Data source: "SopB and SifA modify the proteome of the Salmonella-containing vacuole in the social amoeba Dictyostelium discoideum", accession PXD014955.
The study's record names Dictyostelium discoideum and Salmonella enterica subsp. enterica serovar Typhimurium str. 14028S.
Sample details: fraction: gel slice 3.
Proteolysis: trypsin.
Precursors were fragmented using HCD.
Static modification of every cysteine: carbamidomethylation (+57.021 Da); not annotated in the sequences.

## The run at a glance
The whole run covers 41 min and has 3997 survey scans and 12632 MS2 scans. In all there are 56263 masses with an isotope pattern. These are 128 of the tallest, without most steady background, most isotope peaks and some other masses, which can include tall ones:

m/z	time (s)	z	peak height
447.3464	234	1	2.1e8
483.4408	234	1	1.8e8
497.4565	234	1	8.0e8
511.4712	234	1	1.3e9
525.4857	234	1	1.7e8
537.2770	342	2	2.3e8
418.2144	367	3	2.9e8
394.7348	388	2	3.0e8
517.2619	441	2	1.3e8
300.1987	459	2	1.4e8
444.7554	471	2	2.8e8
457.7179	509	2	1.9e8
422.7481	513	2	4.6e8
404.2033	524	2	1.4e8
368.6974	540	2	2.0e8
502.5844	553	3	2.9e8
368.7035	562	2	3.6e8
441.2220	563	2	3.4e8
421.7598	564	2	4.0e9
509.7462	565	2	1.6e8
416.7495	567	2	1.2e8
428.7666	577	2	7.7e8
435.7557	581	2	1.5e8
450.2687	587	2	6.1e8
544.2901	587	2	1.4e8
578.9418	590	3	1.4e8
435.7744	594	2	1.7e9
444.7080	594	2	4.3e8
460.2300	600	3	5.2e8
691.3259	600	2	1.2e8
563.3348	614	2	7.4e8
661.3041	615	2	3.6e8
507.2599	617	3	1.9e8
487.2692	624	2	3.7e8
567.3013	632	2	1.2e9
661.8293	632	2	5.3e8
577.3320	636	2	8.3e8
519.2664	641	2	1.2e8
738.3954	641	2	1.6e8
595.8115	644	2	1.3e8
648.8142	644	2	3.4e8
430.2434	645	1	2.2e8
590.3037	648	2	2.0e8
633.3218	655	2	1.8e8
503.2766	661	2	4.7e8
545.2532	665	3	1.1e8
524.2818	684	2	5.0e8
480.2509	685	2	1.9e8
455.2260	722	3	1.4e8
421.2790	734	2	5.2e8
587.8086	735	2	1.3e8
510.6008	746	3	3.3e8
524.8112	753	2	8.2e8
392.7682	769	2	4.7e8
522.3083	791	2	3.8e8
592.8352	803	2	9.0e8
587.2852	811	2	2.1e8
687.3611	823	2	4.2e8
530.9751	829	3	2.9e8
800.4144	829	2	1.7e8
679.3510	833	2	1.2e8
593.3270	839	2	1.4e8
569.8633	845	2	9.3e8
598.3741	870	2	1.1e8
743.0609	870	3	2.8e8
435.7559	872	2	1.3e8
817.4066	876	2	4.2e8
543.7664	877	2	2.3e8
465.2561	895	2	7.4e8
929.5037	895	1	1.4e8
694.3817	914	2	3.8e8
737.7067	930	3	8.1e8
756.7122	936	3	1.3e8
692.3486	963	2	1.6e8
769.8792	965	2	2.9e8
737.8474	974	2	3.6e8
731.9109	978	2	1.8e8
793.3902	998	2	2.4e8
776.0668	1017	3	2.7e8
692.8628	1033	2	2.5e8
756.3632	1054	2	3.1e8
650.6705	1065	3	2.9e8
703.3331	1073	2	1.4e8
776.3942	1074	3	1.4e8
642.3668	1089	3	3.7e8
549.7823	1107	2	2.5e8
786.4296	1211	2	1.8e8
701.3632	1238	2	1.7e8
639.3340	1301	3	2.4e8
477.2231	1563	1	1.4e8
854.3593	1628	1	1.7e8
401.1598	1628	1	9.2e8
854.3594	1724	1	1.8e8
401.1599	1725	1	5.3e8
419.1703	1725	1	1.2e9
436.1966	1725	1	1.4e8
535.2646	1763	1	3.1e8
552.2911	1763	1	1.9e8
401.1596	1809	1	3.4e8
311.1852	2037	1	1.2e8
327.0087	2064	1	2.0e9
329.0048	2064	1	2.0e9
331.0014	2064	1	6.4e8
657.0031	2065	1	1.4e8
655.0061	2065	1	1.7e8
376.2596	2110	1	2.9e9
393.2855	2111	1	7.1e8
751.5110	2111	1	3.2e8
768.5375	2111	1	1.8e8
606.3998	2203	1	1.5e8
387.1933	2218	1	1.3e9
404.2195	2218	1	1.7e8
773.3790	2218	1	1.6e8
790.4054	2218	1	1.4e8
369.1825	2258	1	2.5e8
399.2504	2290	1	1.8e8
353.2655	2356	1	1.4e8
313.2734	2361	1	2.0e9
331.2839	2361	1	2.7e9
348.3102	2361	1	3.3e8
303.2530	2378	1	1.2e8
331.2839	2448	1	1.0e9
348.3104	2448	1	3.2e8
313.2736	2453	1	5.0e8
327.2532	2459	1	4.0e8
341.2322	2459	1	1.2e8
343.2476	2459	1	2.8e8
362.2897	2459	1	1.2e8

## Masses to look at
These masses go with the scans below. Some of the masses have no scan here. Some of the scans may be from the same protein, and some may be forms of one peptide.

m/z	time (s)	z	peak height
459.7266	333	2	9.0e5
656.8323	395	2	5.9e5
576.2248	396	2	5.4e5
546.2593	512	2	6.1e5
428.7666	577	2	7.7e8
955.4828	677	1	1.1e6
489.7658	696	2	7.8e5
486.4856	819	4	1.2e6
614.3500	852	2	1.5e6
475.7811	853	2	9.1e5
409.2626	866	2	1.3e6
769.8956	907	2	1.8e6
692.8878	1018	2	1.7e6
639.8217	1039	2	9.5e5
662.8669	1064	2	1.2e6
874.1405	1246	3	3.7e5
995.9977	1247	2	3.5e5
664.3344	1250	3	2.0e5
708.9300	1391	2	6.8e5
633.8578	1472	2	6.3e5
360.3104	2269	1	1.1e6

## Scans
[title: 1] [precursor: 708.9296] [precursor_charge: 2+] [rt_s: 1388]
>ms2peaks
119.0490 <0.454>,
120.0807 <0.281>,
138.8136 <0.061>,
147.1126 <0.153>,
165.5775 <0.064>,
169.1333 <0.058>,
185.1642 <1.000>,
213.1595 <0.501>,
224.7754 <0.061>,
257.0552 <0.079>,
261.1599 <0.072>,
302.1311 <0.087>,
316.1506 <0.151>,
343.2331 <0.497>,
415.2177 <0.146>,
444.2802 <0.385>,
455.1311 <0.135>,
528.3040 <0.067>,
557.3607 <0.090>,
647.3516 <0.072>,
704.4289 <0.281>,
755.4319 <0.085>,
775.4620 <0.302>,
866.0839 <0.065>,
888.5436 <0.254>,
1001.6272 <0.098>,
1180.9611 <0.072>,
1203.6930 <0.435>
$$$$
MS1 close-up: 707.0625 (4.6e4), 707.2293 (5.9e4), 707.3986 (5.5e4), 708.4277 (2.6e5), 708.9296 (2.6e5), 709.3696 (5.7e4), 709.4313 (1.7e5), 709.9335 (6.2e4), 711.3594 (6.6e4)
Match: IVSDILAFLTPVK with an M+1 precursor (confidence 0.99)
Annotation:
147.1126,y1
343.2331,y3
444.2802,y4
557.3607,y5
704.4289,y6
775.4620,y7
888.5436,y8
1001.6272,y9
1203.6930,y11
213.1595,b2
415.2177,b4
528.3040,b5
185.1642,a2
261.1599,internal-FL
302.1311,internal-VSD
316.1506,internal-SDI
120.0807,immonium F

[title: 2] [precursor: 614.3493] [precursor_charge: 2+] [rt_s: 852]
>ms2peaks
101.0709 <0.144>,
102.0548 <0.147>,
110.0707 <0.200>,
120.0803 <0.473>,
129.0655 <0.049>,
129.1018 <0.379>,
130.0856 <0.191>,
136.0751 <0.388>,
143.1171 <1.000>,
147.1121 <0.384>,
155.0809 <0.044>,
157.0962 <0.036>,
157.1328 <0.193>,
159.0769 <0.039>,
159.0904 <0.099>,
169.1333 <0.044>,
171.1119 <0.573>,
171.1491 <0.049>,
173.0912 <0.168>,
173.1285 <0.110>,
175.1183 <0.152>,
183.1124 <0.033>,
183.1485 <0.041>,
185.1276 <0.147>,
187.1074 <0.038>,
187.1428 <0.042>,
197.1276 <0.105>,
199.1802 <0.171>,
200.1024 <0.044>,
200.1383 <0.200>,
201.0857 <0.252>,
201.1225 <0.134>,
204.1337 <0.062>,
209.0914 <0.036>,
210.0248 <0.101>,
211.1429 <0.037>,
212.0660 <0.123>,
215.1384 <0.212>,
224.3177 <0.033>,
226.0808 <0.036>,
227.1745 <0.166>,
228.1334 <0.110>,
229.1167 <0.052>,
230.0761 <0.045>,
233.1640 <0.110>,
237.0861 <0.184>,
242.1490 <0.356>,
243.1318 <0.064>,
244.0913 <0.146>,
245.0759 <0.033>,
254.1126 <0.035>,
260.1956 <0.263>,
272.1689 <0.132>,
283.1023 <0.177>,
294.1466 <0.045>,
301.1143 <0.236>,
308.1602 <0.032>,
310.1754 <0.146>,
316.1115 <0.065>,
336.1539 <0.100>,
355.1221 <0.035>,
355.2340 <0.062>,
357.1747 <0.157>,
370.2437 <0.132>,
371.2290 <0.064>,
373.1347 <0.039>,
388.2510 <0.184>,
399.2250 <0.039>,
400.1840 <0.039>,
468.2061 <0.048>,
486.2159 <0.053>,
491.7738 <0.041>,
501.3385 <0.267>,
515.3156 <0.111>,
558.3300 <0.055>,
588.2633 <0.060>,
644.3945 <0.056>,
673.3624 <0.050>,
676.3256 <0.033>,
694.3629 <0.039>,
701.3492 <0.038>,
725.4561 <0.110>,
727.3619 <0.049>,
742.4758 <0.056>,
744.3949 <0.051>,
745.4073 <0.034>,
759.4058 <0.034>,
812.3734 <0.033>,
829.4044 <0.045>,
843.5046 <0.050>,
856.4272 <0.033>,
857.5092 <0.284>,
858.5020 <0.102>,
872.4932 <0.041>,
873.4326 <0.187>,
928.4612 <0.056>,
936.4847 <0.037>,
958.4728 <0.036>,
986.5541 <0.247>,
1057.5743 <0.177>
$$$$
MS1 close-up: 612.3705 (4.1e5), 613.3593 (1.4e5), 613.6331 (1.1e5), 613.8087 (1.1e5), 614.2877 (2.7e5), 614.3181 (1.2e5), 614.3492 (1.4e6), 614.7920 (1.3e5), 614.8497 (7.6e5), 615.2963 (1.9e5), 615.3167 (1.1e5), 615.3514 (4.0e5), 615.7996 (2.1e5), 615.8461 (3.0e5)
Match: GLAEDQIIQLK (confidence 0.99)
Annotation:
147.1121,y1
260.1956,y2
388.2510,y3
501.3385,y4
742.4758,y6
857.5092,y7
986.5541,y8
1057.5743,y9
171.1119,b2
242.1490,b3
486.2159,b5
727.3619,b7
129.1018,y1-H2O
130.0856,y1-NH3
370.2437,y3-H2O
371.2290,y3-NH3
725.4561,y6-NH3
468.2061,b5-H2O
143.1171,a2
316.1115,internal-AED
355.1221,internal-EDQ-H2O
355.2340,internal-QII
357.1747,internal-DQI
373.1347,internal-EDQ
101.0709,immonium Q
102.0548,immonium E

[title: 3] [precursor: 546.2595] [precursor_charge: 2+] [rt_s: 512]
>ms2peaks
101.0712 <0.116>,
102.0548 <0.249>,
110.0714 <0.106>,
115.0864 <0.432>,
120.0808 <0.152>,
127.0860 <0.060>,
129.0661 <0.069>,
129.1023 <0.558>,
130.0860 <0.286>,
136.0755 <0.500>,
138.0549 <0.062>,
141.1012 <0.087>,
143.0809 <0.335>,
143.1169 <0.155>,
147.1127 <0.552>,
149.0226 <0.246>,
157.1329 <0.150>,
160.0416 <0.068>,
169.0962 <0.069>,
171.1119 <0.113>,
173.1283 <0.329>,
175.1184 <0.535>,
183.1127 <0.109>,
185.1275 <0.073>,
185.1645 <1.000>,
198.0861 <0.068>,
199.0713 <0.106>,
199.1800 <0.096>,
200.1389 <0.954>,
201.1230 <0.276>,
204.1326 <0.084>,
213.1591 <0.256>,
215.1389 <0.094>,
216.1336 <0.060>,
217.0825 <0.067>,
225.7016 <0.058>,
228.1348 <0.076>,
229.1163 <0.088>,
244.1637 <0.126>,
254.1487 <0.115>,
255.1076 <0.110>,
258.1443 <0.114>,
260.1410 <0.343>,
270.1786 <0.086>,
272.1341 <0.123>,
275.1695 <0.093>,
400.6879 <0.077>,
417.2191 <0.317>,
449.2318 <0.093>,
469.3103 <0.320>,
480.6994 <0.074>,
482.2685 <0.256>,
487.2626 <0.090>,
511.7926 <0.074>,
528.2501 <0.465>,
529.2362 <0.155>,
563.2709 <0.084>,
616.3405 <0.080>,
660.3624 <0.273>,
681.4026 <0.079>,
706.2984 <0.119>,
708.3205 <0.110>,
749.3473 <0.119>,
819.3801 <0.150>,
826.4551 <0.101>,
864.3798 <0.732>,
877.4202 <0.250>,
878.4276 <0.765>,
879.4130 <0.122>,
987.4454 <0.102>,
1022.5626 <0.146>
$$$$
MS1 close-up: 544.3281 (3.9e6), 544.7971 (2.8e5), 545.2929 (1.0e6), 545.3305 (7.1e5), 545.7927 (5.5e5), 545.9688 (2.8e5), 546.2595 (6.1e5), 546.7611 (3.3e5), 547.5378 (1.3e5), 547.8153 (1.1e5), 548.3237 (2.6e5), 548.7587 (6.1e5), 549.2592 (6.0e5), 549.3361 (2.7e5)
Match: NIDWNTNSK (confidence 0.80)
Annotation:
147.1127,y1
449.2318,y4
563.2709,y5
749.3473,y6
864.3798,y7
228.1348,b2
529.2362,b4
129.1023,y1-H2O
130.0860,y1-NH3
216.1336,y2-H2O
200.1389,a2

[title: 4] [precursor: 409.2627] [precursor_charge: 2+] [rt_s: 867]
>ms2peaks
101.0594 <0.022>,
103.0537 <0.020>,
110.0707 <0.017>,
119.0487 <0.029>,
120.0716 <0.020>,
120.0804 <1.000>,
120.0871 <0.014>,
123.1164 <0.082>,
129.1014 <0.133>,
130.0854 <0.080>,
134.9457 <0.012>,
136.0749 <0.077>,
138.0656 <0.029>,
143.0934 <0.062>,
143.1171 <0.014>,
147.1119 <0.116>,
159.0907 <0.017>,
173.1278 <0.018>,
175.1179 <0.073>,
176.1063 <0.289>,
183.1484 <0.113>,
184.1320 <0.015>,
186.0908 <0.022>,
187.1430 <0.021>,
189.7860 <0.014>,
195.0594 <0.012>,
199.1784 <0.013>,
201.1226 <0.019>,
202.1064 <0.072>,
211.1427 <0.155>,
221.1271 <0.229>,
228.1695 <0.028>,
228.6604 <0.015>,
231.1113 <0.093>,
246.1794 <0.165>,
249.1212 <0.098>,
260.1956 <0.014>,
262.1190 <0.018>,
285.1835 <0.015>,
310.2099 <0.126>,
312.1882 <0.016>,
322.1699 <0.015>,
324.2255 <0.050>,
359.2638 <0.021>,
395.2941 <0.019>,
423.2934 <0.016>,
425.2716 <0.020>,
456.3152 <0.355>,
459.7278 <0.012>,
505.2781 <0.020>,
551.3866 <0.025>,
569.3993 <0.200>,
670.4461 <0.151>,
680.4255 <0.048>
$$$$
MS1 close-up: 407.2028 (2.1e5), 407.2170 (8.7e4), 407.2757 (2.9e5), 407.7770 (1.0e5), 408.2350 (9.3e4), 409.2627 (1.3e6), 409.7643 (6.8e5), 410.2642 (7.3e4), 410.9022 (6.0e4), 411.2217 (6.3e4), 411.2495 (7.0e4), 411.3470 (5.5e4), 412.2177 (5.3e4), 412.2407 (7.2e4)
Match: FTLPIVK (confidence 0.99)
Annotation:
147.1119,y1
246.1794,y2
359.2638,y3
456.3152,y4
228.6604,y4²⁺
569.3993,y5
670.4461,y6
249.1212,b2
129.1014,y1-H2O
130.0854,y1-NH3
228.1695,y2-H2O
231.1113,b2-H2O
221.1271,a2
183.1484,internal-LP-CO
211.1427,internal-LP
310.2099,internal-PIV
312.1882,internal-TLP
324.2255,internal-LPI
423.2934,internal-LPIV
425.2716,internal-TLPI
120.0804,immonium F

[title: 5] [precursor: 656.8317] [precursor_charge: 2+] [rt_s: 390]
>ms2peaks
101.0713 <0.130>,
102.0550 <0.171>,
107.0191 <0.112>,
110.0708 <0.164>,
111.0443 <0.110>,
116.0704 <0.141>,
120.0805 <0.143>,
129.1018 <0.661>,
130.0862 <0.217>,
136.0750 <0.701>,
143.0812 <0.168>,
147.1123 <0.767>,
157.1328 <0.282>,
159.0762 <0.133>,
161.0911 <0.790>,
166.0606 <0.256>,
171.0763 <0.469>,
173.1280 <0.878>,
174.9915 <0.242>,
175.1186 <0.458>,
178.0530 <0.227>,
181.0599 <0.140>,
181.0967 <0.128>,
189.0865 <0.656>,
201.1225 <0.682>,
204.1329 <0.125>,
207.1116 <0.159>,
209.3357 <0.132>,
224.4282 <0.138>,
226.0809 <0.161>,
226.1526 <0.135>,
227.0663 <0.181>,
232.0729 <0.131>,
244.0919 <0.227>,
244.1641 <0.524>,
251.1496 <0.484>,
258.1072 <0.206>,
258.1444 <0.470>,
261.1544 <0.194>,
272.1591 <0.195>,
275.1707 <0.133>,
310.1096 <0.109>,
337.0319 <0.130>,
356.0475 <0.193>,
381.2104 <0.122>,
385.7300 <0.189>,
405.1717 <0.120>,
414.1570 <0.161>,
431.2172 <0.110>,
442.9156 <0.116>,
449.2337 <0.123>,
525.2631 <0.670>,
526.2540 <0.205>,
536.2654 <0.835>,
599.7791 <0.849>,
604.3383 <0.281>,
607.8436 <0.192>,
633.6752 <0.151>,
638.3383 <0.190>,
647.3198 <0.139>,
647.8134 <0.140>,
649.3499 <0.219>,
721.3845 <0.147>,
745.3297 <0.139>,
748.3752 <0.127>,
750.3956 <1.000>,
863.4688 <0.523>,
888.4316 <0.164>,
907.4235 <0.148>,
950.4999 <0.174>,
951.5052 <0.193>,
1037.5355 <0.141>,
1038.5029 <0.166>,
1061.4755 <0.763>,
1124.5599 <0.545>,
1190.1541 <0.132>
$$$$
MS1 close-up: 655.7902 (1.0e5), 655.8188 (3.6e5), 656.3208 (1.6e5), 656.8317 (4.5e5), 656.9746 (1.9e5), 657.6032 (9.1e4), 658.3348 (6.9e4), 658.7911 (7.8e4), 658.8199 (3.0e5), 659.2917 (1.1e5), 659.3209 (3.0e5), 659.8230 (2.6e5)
Match: TSSSSITISSTNK (confidence 0.99)
Annotation:
147.1123,y1
261.1544,y2
449.2337,y4
536.2654,y5
649.3499,y6
750.3956,y7
863.4688,y8
950.4999,y9
1037.5355,y10
1124.5599,y11
189.0865,b2
129.1018,y1-H2O
130.0862,y1-NH3
431.2172,y4-H2O
171.0763,b2-H2O
258.1072,b3-H2O
161.0911,a2
951.5052,y9 isotope

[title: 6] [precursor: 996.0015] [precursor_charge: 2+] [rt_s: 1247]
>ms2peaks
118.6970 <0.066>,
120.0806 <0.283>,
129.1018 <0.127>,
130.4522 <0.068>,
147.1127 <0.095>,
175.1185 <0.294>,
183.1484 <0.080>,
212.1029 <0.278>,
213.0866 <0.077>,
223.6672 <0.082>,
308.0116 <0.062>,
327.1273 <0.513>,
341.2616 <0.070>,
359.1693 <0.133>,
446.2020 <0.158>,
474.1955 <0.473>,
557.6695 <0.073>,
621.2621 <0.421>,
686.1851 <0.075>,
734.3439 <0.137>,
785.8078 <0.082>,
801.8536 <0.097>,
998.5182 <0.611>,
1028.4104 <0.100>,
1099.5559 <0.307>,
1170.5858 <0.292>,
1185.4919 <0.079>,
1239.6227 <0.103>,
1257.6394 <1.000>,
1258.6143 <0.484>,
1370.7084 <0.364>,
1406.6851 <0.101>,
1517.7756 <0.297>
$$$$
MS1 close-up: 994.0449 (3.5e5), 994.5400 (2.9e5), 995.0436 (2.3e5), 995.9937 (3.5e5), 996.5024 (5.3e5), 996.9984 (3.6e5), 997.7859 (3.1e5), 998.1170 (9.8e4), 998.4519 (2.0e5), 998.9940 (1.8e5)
Match: DPNFFISATPENLIQER (confidence 0.99)
Annotation:
175.1185,y1
998.5182,y8
1099.5559,y9
1170.5858,y10
1257.6394,y11
1370.7084,y12
1517.7756,y13
213.0866,b2
327.1273,b3
474.1955,b4
621.2621,b5
734.3439,b6
1239.6227,y11-H2O
446.2020,a4
212.1029,internal-PN
359.1693,internal-PNF
120.0806,immonium F

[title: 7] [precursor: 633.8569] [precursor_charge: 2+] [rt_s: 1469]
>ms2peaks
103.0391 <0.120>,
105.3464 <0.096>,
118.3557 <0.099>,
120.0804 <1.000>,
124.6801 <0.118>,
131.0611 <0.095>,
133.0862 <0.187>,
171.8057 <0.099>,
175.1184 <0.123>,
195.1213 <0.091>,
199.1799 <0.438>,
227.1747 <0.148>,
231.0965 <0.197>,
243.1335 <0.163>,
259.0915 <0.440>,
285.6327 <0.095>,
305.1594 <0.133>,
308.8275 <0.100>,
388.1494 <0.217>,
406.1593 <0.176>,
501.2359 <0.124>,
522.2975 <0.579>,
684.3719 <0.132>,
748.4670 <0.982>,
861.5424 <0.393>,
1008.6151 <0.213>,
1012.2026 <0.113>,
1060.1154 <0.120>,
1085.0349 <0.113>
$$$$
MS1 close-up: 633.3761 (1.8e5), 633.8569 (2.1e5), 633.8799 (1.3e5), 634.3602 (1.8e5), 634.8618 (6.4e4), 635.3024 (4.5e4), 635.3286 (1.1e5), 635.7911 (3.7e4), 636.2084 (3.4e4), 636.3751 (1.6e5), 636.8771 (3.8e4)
Match: EEFLILSLFR (confidence 0.99)
Annotation:
175.1184,y1
522.2975,y4
748.4670,y6
861.5424,y7
1008.6151,y8
259.0915,b2
406.1593,b3
305.1594,y2-NH3
388.1494,b3-H2O
501.2359,b4-H2O
231.0965,a2
199.1799,internal-LI-CO
227.1747,internal-LI
120.0804,immonium F

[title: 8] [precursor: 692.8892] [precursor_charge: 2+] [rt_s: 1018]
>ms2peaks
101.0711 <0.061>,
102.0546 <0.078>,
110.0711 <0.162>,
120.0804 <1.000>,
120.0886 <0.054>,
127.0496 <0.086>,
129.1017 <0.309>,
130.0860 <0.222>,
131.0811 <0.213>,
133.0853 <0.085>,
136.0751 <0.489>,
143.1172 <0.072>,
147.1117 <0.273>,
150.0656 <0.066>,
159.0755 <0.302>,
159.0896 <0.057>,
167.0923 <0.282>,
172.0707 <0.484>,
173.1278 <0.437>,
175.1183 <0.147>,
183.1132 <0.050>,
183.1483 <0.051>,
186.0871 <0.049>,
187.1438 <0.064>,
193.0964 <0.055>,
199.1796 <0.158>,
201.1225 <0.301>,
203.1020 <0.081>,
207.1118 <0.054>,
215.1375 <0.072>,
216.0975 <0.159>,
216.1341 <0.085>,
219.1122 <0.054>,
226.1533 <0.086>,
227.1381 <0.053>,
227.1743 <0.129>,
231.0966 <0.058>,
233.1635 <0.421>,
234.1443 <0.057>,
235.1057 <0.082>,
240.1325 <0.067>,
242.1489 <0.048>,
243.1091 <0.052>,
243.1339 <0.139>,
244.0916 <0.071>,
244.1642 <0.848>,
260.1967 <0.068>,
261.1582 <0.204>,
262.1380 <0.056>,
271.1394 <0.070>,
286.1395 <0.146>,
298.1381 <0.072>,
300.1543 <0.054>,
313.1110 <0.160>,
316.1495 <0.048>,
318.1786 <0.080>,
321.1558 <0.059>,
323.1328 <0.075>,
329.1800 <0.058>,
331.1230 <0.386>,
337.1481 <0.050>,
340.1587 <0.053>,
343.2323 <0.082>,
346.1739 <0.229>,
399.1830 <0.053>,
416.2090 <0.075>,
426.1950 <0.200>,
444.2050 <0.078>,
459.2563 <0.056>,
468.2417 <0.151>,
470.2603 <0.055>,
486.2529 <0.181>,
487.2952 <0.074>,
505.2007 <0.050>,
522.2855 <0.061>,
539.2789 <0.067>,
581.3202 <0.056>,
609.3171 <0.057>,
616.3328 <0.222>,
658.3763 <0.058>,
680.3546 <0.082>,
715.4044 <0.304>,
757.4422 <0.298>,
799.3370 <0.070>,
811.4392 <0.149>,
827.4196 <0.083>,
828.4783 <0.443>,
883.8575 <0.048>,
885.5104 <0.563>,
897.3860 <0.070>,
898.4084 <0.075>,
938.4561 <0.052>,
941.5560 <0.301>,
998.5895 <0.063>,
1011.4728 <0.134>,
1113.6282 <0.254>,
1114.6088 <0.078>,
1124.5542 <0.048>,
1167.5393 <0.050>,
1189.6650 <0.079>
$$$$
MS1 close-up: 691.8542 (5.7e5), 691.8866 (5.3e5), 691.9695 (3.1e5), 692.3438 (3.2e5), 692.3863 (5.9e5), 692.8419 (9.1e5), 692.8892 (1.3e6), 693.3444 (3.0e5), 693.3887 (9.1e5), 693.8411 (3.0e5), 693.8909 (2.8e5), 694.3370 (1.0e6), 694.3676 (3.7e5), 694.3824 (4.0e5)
Match: SAGDLLAVESVVPK (confidence 0.99)
Annotation:
147.1117,y1
244.1642,y2
343.2323,y3
658.3763,y6
757.4422,y7
828.4783,y8
941.5560,y9
159.0755,b2
216.0975,b3
331.1230,b4
444.2050,b5
129.1017,y1-H2O
130.0860,y1-NH3
226.1533,y2-H2O
227.1381,y2-NH3
313.1110,b4-H2O
426.1950,b5-H2O
539.2789,b6-H2O
131.0811,a2
416.2090,a5
244.0916,internal-AGD
286.1395,internal-GDL
298.1381,internal-VES-H2O
300.1543,internal-AVE
316.1495,internal-VES
102.0546,immonium E

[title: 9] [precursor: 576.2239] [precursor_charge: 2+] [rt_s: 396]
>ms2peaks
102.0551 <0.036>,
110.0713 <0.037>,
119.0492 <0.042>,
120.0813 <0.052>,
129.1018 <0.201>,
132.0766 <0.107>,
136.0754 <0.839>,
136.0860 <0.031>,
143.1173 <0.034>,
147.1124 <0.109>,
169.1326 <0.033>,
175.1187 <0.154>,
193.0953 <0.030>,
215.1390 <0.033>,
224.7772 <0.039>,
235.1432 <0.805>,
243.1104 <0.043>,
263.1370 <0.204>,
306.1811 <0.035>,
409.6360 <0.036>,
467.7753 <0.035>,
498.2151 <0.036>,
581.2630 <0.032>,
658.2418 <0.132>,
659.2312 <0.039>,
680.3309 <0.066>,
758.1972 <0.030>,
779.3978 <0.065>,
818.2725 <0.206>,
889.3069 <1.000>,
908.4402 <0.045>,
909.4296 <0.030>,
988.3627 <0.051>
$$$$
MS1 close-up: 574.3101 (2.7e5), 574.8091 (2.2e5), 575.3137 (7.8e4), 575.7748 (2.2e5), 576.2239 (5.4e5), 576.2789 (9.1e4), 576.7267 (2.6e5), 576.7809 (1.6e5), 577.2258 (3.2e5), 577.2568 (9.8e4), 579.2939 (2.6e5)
Match: YVACCCYR (confidence 0.99)
Annotation:
175.1187,y1
498.2151,y3
658.2418,y4
818.2725,y5
409.6360,y5²⁺
889.3069,y6
988.3627,y7
263.1370,b2
235.1432,a2
306.1811,a3
136.0754,immonium Y

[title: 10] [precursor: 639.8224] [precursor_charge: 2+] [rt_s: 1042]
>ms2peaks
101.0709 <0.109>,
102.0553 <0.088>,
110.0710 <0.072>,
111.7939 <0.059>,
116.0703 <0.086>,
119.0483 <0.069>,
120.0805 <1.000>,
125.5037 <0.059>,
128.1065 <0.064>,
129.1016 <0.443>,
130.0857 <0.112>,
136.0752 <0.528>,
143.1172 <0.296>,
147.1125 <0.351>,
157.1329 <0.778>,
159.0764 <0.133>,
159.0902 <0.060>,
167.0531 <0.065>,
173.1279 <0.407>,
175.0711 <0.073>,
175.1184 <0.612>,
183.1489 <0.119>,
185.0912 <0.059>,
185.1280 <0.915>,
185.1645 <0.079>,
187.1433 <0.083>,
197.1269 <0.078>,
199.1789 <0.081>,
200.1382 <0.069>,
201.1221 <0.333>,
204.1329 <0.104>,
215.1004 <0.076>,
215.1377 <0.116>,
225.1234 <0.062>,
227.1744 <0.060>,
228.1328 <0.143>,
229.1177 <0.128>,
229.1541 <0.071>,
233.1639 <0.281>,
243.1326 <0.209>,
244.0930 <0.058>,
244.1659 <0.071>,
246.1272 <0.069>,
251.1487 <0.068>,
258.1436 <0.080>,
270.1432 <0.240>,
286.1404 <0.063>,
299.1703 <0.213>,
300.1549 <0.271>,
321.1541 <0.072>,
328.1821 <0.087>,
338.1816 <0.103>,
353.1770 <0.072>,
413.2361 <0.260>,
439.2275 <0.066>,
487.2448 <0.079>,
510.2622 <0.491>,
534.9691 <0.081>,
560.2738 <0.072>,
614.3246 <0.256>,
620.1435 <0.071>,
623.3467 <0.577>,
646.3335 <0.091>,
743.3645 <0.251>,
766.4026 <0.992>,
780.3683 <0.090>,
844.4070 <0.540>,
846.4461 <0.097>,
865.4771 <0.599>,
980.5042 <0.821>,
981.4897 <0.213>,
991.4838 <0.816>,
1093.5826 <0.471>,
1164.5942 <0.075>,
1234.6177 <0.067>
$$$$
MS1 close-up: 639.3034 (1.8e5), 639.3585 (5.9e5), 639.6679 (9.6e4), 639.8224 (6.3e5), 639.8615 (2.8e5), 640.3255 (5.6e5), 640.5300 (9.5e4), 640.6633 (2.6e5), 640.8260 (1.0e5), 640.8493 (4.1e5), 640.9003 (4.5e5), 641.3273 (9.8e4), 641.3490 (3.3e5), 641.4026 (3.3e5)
Match: SSIFTEYLYR (confidence 0.95)
Annotation:
175.1184,y1
338.1816,y2
614.3246,y4
743.3645,y5
844.4070,y6
991.4838,y7
175.0711,b2
321.1541,y2-NH3
487.2448,y7-H2O²⁺
270.1432,b3-H2O
102.0553,immonium E
120.0805,immonium F
136.0752,immonium Y
Looks chimeric with: LALDLEIATYR (2+, m/z 639.36): b2 185.1280, b4 413.2361, y3 439.2275, y4 510.2622, y5 623.3467, y7 865.4771, y8 980.5042, y9 1093.5826

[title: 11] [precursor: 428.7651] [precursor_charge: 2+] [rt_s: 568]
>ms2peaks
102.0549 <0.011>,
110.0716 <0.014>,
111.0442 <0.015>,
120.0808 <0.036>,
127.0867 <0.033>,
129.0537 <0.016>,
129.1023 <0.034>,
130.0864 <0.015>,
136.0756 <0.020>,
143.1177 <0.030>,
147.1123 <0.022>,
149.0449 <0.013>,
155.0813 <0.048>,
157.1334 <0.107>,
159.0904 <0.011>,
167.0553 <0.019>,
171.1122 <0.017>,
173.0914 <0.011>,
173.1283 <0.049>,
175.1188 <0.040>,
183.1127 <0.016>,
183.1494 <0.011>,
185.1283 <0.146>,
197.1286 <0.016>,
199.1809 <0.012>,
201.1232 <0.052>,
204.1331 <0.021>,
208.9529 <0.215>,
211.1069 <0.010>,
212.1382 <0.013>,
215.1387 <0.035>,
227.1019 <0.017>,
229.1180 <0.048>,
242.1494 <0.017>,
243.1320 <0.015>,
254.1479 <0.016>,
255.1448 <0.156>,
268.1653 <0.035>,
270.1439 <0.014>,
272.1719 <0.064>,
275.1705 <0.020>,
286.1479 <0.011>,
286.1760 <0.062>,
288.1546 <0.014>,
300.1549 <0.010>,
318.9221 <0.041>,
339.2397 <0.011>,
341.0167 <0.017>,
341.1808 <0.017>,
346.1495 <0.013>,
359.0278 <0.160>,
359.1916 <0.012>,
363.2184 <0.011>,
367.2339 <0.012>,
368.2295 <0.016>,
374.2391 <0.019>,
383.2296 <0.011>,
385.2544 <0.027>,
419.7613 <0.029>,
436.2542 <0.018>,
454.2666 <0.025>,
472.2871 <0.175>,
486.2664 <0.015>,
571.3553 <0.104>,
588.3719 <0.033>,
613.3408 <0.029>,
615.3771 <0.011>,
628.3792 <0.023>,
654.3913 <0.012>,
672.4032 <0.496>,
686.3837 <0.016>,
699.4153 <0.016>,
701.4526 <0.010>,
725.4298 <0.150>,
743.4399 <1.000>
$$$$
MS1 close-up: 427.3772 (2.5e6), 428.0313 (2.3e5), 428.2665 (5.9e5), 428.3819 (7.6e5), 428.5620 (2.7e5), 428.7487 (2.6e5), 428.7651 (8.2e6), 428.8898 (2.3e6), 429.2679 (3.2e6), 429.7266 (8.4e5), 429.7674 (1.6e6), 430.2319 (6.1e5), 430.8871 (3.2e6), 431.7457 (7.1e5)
Match: LAGQRRR (confidence 0.15); LASVLTPR (confidence 0.10)
Different peptides fit this precursor.
Annotation under the best match:
175.1188,y1
615.3771,y4
672.4032,y5
743.4399,y6
185.1283,b2
242.1494,b3
255.1448,b5-NH3²⁺
157.1334,a2
419.7613,parent-H2O²⁺

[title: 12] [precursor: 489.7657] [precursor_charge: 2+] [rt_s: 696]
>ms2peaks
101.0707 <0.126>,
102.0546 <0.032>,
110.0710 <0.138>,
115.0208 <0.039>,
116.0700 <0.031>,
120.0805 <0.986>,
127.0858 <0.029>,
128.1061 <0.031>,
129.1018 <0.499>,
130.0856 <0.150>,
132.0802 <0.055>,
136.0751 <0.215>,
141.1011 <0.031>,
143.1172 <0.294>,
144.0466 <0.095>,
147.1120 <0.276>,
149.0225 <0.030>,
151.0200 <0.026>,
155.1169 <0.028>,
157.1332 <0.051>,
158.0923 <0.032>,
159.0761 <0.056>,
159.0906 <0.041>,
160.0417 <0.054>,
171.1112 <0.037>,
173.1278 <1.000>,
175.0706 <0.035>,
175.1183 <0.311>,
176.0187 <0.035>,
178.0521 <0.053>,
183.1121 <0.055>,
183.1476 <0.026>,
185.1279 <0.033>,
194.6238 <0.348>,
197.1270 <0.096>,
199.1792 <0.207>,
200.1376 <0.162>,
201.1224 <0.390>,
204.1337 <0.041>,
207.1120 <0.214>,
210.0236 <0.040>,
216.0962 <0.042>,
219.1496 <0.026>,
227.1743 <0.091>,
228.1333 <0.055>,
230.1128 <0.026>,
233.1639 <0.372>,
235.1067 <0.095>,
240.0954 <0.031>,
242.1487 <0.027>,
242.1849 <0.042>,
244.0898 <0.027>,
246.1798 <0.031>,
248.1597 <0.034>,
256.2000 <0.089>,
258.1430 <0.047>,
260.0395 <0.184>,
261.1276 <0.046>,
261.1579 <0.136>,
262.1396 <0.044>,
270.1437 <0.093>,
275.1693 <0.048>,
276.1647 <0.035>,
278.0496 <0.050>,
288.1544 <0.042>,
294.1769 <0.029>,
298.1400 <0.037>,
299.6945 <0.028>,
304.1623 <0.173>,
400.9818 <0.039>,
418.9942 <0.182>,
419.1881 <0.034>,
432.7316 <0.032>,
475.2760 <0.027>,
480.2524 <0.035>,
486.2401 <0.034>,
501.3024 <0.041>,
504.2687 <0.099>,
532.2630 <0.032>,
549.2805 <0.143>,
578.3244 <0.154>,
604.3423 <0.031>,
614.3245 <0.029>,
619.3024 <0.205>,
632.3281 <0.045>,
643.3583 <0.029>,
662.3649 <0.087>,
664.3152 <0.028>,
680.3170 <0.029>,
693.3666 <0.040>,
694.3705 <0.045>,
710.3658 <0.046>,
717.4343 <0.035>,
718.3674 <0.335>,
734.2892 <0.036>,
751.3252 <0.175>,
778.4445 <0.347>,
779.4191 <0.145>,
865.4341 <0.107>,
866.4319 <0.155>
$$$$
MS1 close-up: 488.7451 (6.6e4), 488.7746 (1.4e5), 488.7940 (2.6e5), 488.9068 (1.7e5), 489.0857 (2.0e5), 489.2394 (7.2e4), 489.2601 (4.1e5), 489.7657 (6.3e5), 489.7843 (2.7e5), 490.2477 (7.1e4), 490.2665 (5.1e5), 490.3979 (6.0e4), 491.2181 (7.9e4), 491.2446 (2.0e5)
Match: IFVSIDER (confidence 0.95)
Annotation:
175.1183,y1
304.1623,y2
419.1881,y3
532.2630,y4
619.3024,y5
718.3674,y6
865.4341,y7
261.1579,b2
158.0923,y1-NH3
233.1639,a2
102.0546,immonium E
120.0805,immonium F

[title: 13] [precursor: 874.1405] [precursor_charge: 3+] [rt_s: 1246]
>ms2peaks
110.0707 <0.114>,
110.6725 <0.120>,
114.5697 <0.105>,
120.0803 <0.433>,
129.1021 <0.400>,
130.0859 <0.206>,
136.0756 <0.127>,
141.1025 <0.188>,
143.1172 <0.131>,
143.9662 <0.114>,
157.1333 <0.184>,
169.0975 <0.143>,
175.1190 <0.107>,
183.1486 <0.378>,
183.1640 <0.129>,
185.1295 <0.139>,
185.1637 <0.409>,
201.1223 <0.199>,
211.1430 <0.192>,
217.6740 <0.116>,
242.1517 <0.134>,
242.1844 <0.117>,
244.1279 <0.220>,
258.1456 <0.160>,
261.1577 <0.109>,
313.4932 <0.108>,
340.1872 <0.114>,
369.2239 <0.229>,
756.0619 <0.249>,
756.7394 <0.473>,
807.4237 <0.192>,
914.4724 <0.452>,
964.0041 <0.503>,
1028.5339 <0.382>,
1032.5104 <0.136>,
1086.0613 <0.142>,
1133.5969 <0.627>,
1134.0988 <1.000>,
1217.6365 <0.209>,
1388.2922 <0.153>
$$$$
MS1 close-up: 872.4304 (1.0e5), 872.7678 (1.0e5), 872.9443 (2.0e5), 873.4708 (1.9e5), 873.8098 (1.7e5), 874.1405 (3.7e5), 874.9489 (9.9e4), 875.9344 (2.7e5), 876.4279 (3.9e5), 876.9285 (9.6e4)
Match: ALPAPLEVVDENDREIQLTLINR with an M+2 precursor (confidence 0.90)
Annotation:
175.1190,y1
807.4237,y13²⁺
914.4724,y15²⁺
964.0041,y16²⁺
1028.5339,y17²⁺
1133.5969,y19²⁺
1217.6365,y21²⁺
185.1295,b2
157.1333,a2
1134.0988,y19²⁺ isotope

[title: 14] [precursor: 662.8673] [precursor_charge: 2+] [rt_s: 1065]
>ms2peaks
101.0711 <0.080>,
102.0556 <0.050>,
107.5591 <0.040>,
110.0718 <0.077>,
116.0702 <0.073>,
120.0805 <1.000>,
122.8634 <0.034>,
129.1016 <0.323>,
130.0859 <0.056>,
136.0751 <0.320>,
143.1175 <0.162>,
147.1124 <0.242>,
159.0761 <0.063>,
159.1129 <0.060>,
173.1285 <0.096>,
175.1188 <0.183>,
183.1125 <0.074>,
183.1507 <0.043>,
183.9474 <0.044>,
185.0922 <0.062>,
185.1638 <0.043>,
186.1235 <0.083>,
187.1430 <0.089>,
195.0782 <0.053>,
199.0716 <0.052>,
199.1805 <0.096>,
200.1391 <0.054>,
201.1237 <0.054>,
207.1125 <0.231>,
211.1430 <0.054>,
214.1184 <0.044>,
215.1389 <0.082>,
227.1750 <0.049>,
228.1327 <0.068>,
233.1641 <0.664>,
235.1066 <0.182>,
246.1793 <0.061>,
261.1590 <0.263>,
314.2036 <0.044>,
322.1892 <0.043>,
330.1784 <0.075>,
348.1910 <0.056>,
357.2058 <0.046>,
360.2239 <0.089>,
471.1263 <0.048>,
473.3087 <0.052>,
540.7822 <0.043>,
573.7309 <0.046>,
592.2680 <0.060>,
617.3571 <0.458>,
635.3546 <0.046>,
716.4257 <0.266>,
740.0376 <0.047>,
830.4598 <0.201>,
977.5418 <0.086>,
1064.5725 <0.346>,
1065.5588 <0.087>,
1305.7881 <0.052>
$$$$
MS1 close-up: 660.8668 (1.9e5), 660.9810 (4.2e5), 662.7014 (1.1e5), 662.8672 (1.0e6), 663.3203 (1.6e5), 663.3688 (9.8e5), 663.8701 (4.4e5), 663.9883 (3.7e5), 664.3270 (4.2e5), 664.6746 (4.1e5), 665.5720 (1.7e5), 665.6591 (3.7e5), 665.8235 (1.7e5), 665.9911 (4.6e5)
Match: IFSFNVGSINVK (confidence 0.99)
Annotation:
147.1124,y1
246.1793,y2
360.2239,y3
473.3087,y4
617.3571,y6
716.4257,y7
830.4598,y8
977.5418,y9
1064.5725,y10
261.1590,b2
348.1910,b3
129.1016,y1-H2O
130.0859,y1-NH3
330.1784,b3-H2O
592.2680,b5-NH3
233.1641,a2
173.1285,internal-SI-CO
183.1125,internal-SI-H2O
186.1235,internal-NV-CO
200.1391,internal-IN-CO
201.1237,internal-SI
207.1125,internal-FS-CO
214.1184,internal-NV
228.1327,internal-IN
235.1066,internal-FS
120.0805,immonium F

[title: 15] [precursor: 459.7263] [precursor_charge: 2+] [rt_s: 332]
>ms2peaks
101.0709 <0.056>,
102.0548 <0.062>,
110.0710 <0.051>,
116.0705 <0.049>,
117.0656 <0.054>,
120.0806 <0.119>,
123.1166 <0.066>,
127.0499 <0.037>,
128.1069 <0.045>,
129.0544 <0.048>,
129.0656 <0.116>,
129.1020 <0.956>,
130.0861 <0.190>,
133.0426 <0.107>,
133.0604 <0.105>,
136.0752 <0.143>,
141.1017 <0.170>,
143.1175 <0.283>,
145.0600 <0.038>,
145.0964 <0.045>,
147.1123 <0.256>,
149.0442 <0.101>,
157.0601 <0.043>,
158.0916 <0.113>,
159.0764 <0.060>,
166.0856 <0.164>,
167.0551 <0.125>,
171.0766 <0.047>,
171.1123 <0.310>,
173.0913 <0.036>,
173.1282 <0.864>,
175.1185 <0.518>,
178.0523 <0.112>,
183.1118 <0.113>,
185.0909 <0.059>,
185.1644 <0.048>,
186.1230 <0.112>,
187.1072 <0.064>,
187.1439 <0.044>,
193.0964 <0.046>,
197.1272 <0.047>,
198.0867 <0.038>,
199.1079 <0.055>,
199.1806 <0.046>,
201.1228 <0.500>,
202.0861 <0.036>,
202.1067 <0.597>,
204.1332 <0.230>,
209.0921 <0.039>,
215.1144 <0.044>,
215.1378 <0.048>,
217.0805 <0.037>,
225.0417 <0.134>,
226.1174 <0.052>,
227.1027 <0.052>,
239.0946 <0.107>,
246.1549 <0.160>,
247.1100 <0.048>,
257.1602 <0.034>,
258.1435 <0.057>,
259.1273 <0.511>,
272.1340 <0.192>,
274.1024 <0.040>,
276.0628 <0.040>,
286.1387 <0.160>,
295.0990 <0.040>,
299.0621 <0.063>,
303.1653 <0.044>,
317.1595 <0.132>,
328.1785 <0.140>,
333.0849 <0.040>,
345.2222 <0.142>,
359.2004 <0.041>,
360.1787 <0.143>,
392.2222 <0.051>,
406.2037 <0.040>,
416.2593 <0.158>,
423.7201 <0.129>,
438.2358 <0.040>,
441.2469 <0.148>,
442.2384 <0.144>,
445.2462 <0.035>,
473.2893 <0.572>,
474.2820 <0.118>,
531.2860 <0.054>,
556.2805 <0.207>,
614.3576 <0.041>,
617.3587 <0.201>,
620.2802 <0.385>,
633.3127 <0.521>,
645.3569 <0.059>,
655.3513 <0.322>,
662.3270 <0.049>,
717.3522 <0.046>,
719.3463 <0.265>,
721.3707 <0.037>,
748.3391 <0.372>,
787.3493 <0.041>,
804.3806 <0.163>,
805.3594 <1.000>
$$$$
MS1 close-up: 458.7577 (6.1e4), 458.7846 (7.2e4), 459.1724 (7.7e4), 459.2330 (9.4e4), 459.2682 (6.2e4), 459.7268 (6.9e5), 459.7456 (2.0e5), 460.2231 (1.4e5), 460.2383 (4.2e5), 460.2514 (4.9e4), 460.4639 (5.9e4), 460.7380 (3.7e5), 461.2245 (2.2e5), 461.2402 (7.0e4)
Match: LGDCGAVAR (confidence 0.99)
Annotation:
175.1185,y1
246.1549,y2
345.2222,y3
416.2593,y4
633.3127,y6
317.1595,y6²⁺
748.3391,y7
805.3594,y8
171.1123,b2
286.1387,b3
158.0916,y1-NH3
787.3493,y8-H2O
143.1175,a2
258.1435,a3
333.0849,internal-GDC
133.0426,immonium C(cam)

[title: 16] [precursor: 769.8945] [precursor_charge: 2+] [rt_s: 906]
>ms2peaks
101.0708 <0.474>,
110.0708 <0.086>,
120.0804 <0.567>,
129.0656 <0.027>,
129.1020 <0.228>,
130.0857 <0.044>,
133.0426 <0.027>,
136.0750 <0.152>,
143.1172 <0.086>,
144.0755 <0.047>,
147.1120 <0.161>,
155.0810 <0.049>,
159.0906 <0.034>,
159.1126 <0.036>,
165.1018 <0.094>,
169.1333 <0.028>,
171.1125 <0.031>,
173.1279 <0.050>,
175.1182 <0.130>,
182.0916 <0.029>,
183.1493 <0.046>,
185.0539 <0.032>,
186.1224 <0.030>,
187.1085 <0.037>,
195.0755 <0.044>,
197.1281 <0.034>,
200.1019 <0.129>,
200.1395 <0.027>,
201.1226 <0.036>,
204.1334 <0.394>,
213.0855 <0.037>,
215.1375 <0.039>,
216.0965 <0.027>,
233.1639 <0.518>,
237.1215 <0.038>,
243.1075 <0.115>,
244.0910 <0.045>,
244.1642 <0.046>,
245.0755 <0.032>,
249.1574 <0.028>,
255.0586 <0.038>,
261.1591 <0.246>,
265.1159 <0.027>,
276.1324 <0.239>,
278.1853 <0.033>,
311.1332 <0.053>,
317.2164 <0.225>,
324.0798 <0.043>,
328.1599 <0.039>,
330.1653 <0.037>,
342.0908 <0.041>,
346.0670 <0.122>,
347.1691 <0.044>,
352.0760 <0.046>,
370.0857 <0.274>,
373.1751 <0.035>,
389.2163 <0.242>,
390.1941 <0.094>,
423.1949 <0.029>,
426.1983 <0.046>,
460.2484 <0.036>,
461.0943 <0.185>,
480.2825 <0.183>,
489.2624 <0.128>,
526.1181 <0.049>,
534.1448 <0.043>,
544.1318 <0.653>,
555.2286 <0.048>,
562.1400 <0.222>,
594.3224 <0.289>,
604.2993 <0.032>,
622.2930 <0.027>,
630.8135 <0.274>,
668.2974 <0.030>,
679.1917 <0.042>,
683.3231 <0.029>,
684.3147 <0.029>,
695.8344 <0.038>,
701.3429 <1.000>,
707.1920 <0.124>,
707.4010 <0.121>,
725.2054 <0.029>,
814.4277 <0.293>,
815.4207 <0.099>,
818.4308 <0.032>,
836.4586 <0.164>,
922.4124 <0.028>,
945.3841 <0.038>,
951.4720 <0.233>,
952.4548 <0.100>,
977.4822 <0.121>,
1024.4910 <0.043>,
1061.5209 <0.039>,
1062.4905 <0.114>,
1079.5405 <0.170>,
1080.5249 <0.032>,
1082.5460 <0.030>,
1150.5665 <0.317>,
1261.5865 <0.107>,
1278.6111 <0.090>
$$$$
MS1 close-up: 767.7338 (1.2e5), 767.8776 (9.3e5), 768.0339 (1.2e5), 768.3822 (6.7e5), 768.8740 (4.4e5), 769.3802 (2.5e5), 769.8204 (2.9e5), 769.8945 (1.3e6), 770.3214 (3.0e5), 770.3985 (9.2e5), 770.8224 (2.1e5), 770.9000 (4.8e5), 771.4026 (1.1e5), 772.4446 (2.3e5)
Match: IFQAQDEINYLGK (confidence 0.99)
Annotation:
147.1120,y1
204.1334,y2
317.2164,y3
480.2825,y4
594.3224,y5
707.4010,y6
836.4586,y7
951.4720,y8
1079.5405,y9
1150.5665,y10
1278.6111,y11
261.1591,b2
389.2163,b3
460.2484,b4
129.1020,y1-H2O
130.0857,y1-NH3
186.1224,y2-H2O
187.1085,y2-NH3
818.4308,y7-H2O
1061.5209,y9-H2O
1062.4905,y9-NH3
1261.5865,y11-NH3
630.8135,y11-H2O²⁺
233.1639,a2
143.1172,internal-LG-CO
171.1125,internal-LG
200.1019,internal-QA
216.0965,internal-QD-CO
244.0910,internal-QD
245.0755,internal-DE
276.1324,internal-FQ
328.1599,internal-QAQ
347.1691,internal-FQA
101.0708,immonium Q
120.0804,immonium F
136.0750,immonium Y

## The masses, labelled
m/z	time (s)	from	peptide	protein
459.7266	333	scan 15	LGDCGAVAR	rpl8
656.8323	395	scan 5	TSSSSITISSTNK	gxcBB
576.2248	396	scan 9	YVACCCYR	Uncharacterized protein (Q54G62)
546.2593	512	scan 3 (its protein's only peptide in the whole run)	NIDWNTNSK (uncertain)	Uncharacterized protein (Q54NB5), if the peptide is right (rests on one peptide)
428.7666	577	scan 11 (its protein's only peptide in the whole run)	LAGQRRR (only a guess)	iroD, if the peptide is right (rests on one peptide)
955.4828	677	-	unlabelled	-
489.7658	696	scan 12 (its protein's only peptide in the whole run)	IFVSIDER	fam91 (rests on one peptide)
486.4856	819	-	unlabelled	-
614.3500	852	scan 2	GLAEDQIIQLK	gapA
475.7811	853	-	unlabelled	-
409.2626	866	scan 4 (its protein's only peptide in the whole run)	FTLPIVK	EGF-like domain-containing protein (Q54W82) (rests on one peptide)
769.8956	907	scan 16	IFQAQDEINYLGK	Uncharacterized protein (Q54G62)
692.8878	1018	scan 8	SAGDLLAVESVVPK	gapA
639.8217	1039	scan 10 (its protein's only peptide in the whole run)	SSIFTEYLYR	Uncharacterized protein (Q76P42) (rests on one peptide)
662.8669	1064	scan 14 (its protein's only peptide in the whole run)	IFSFNVGSINVK	DDB_G0272682 (rests on one peptide)
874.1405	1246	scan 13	ALPAPLEVVDENDREIQLTLINR with an M+2 precursor	gapA
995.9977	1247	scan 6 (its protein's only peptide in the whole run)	DPNFFISATPENLIQER	helA (rests on one peptide)
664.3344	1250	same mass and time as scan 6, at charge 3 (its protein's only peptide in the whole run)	DPNFFISATPENLIQER	helA (rests on one peptide)
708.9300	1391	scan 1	IVSDILAFLTPVK with an M+1 precursor	Uncharacterized protein (Q54G62)
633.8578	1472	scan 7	EEFLILSLFR	gapA
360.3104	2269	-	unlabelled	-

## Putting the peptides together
- Scans 1, 9 and 16: 3 peptides of Uncharacterized protein (DDB_G0290381, Q54G62). These scans cover residues 352-359, 592-604 and 641-653 of its 705 residues.
- Scans 2, 7, 8 and 13: 4 peptides of Ras GTPase-activating-like protein gapA (gapA, O00899). These scans cover residues 267-276, 288-301, 364-374 and 577-599 of its 860 residues.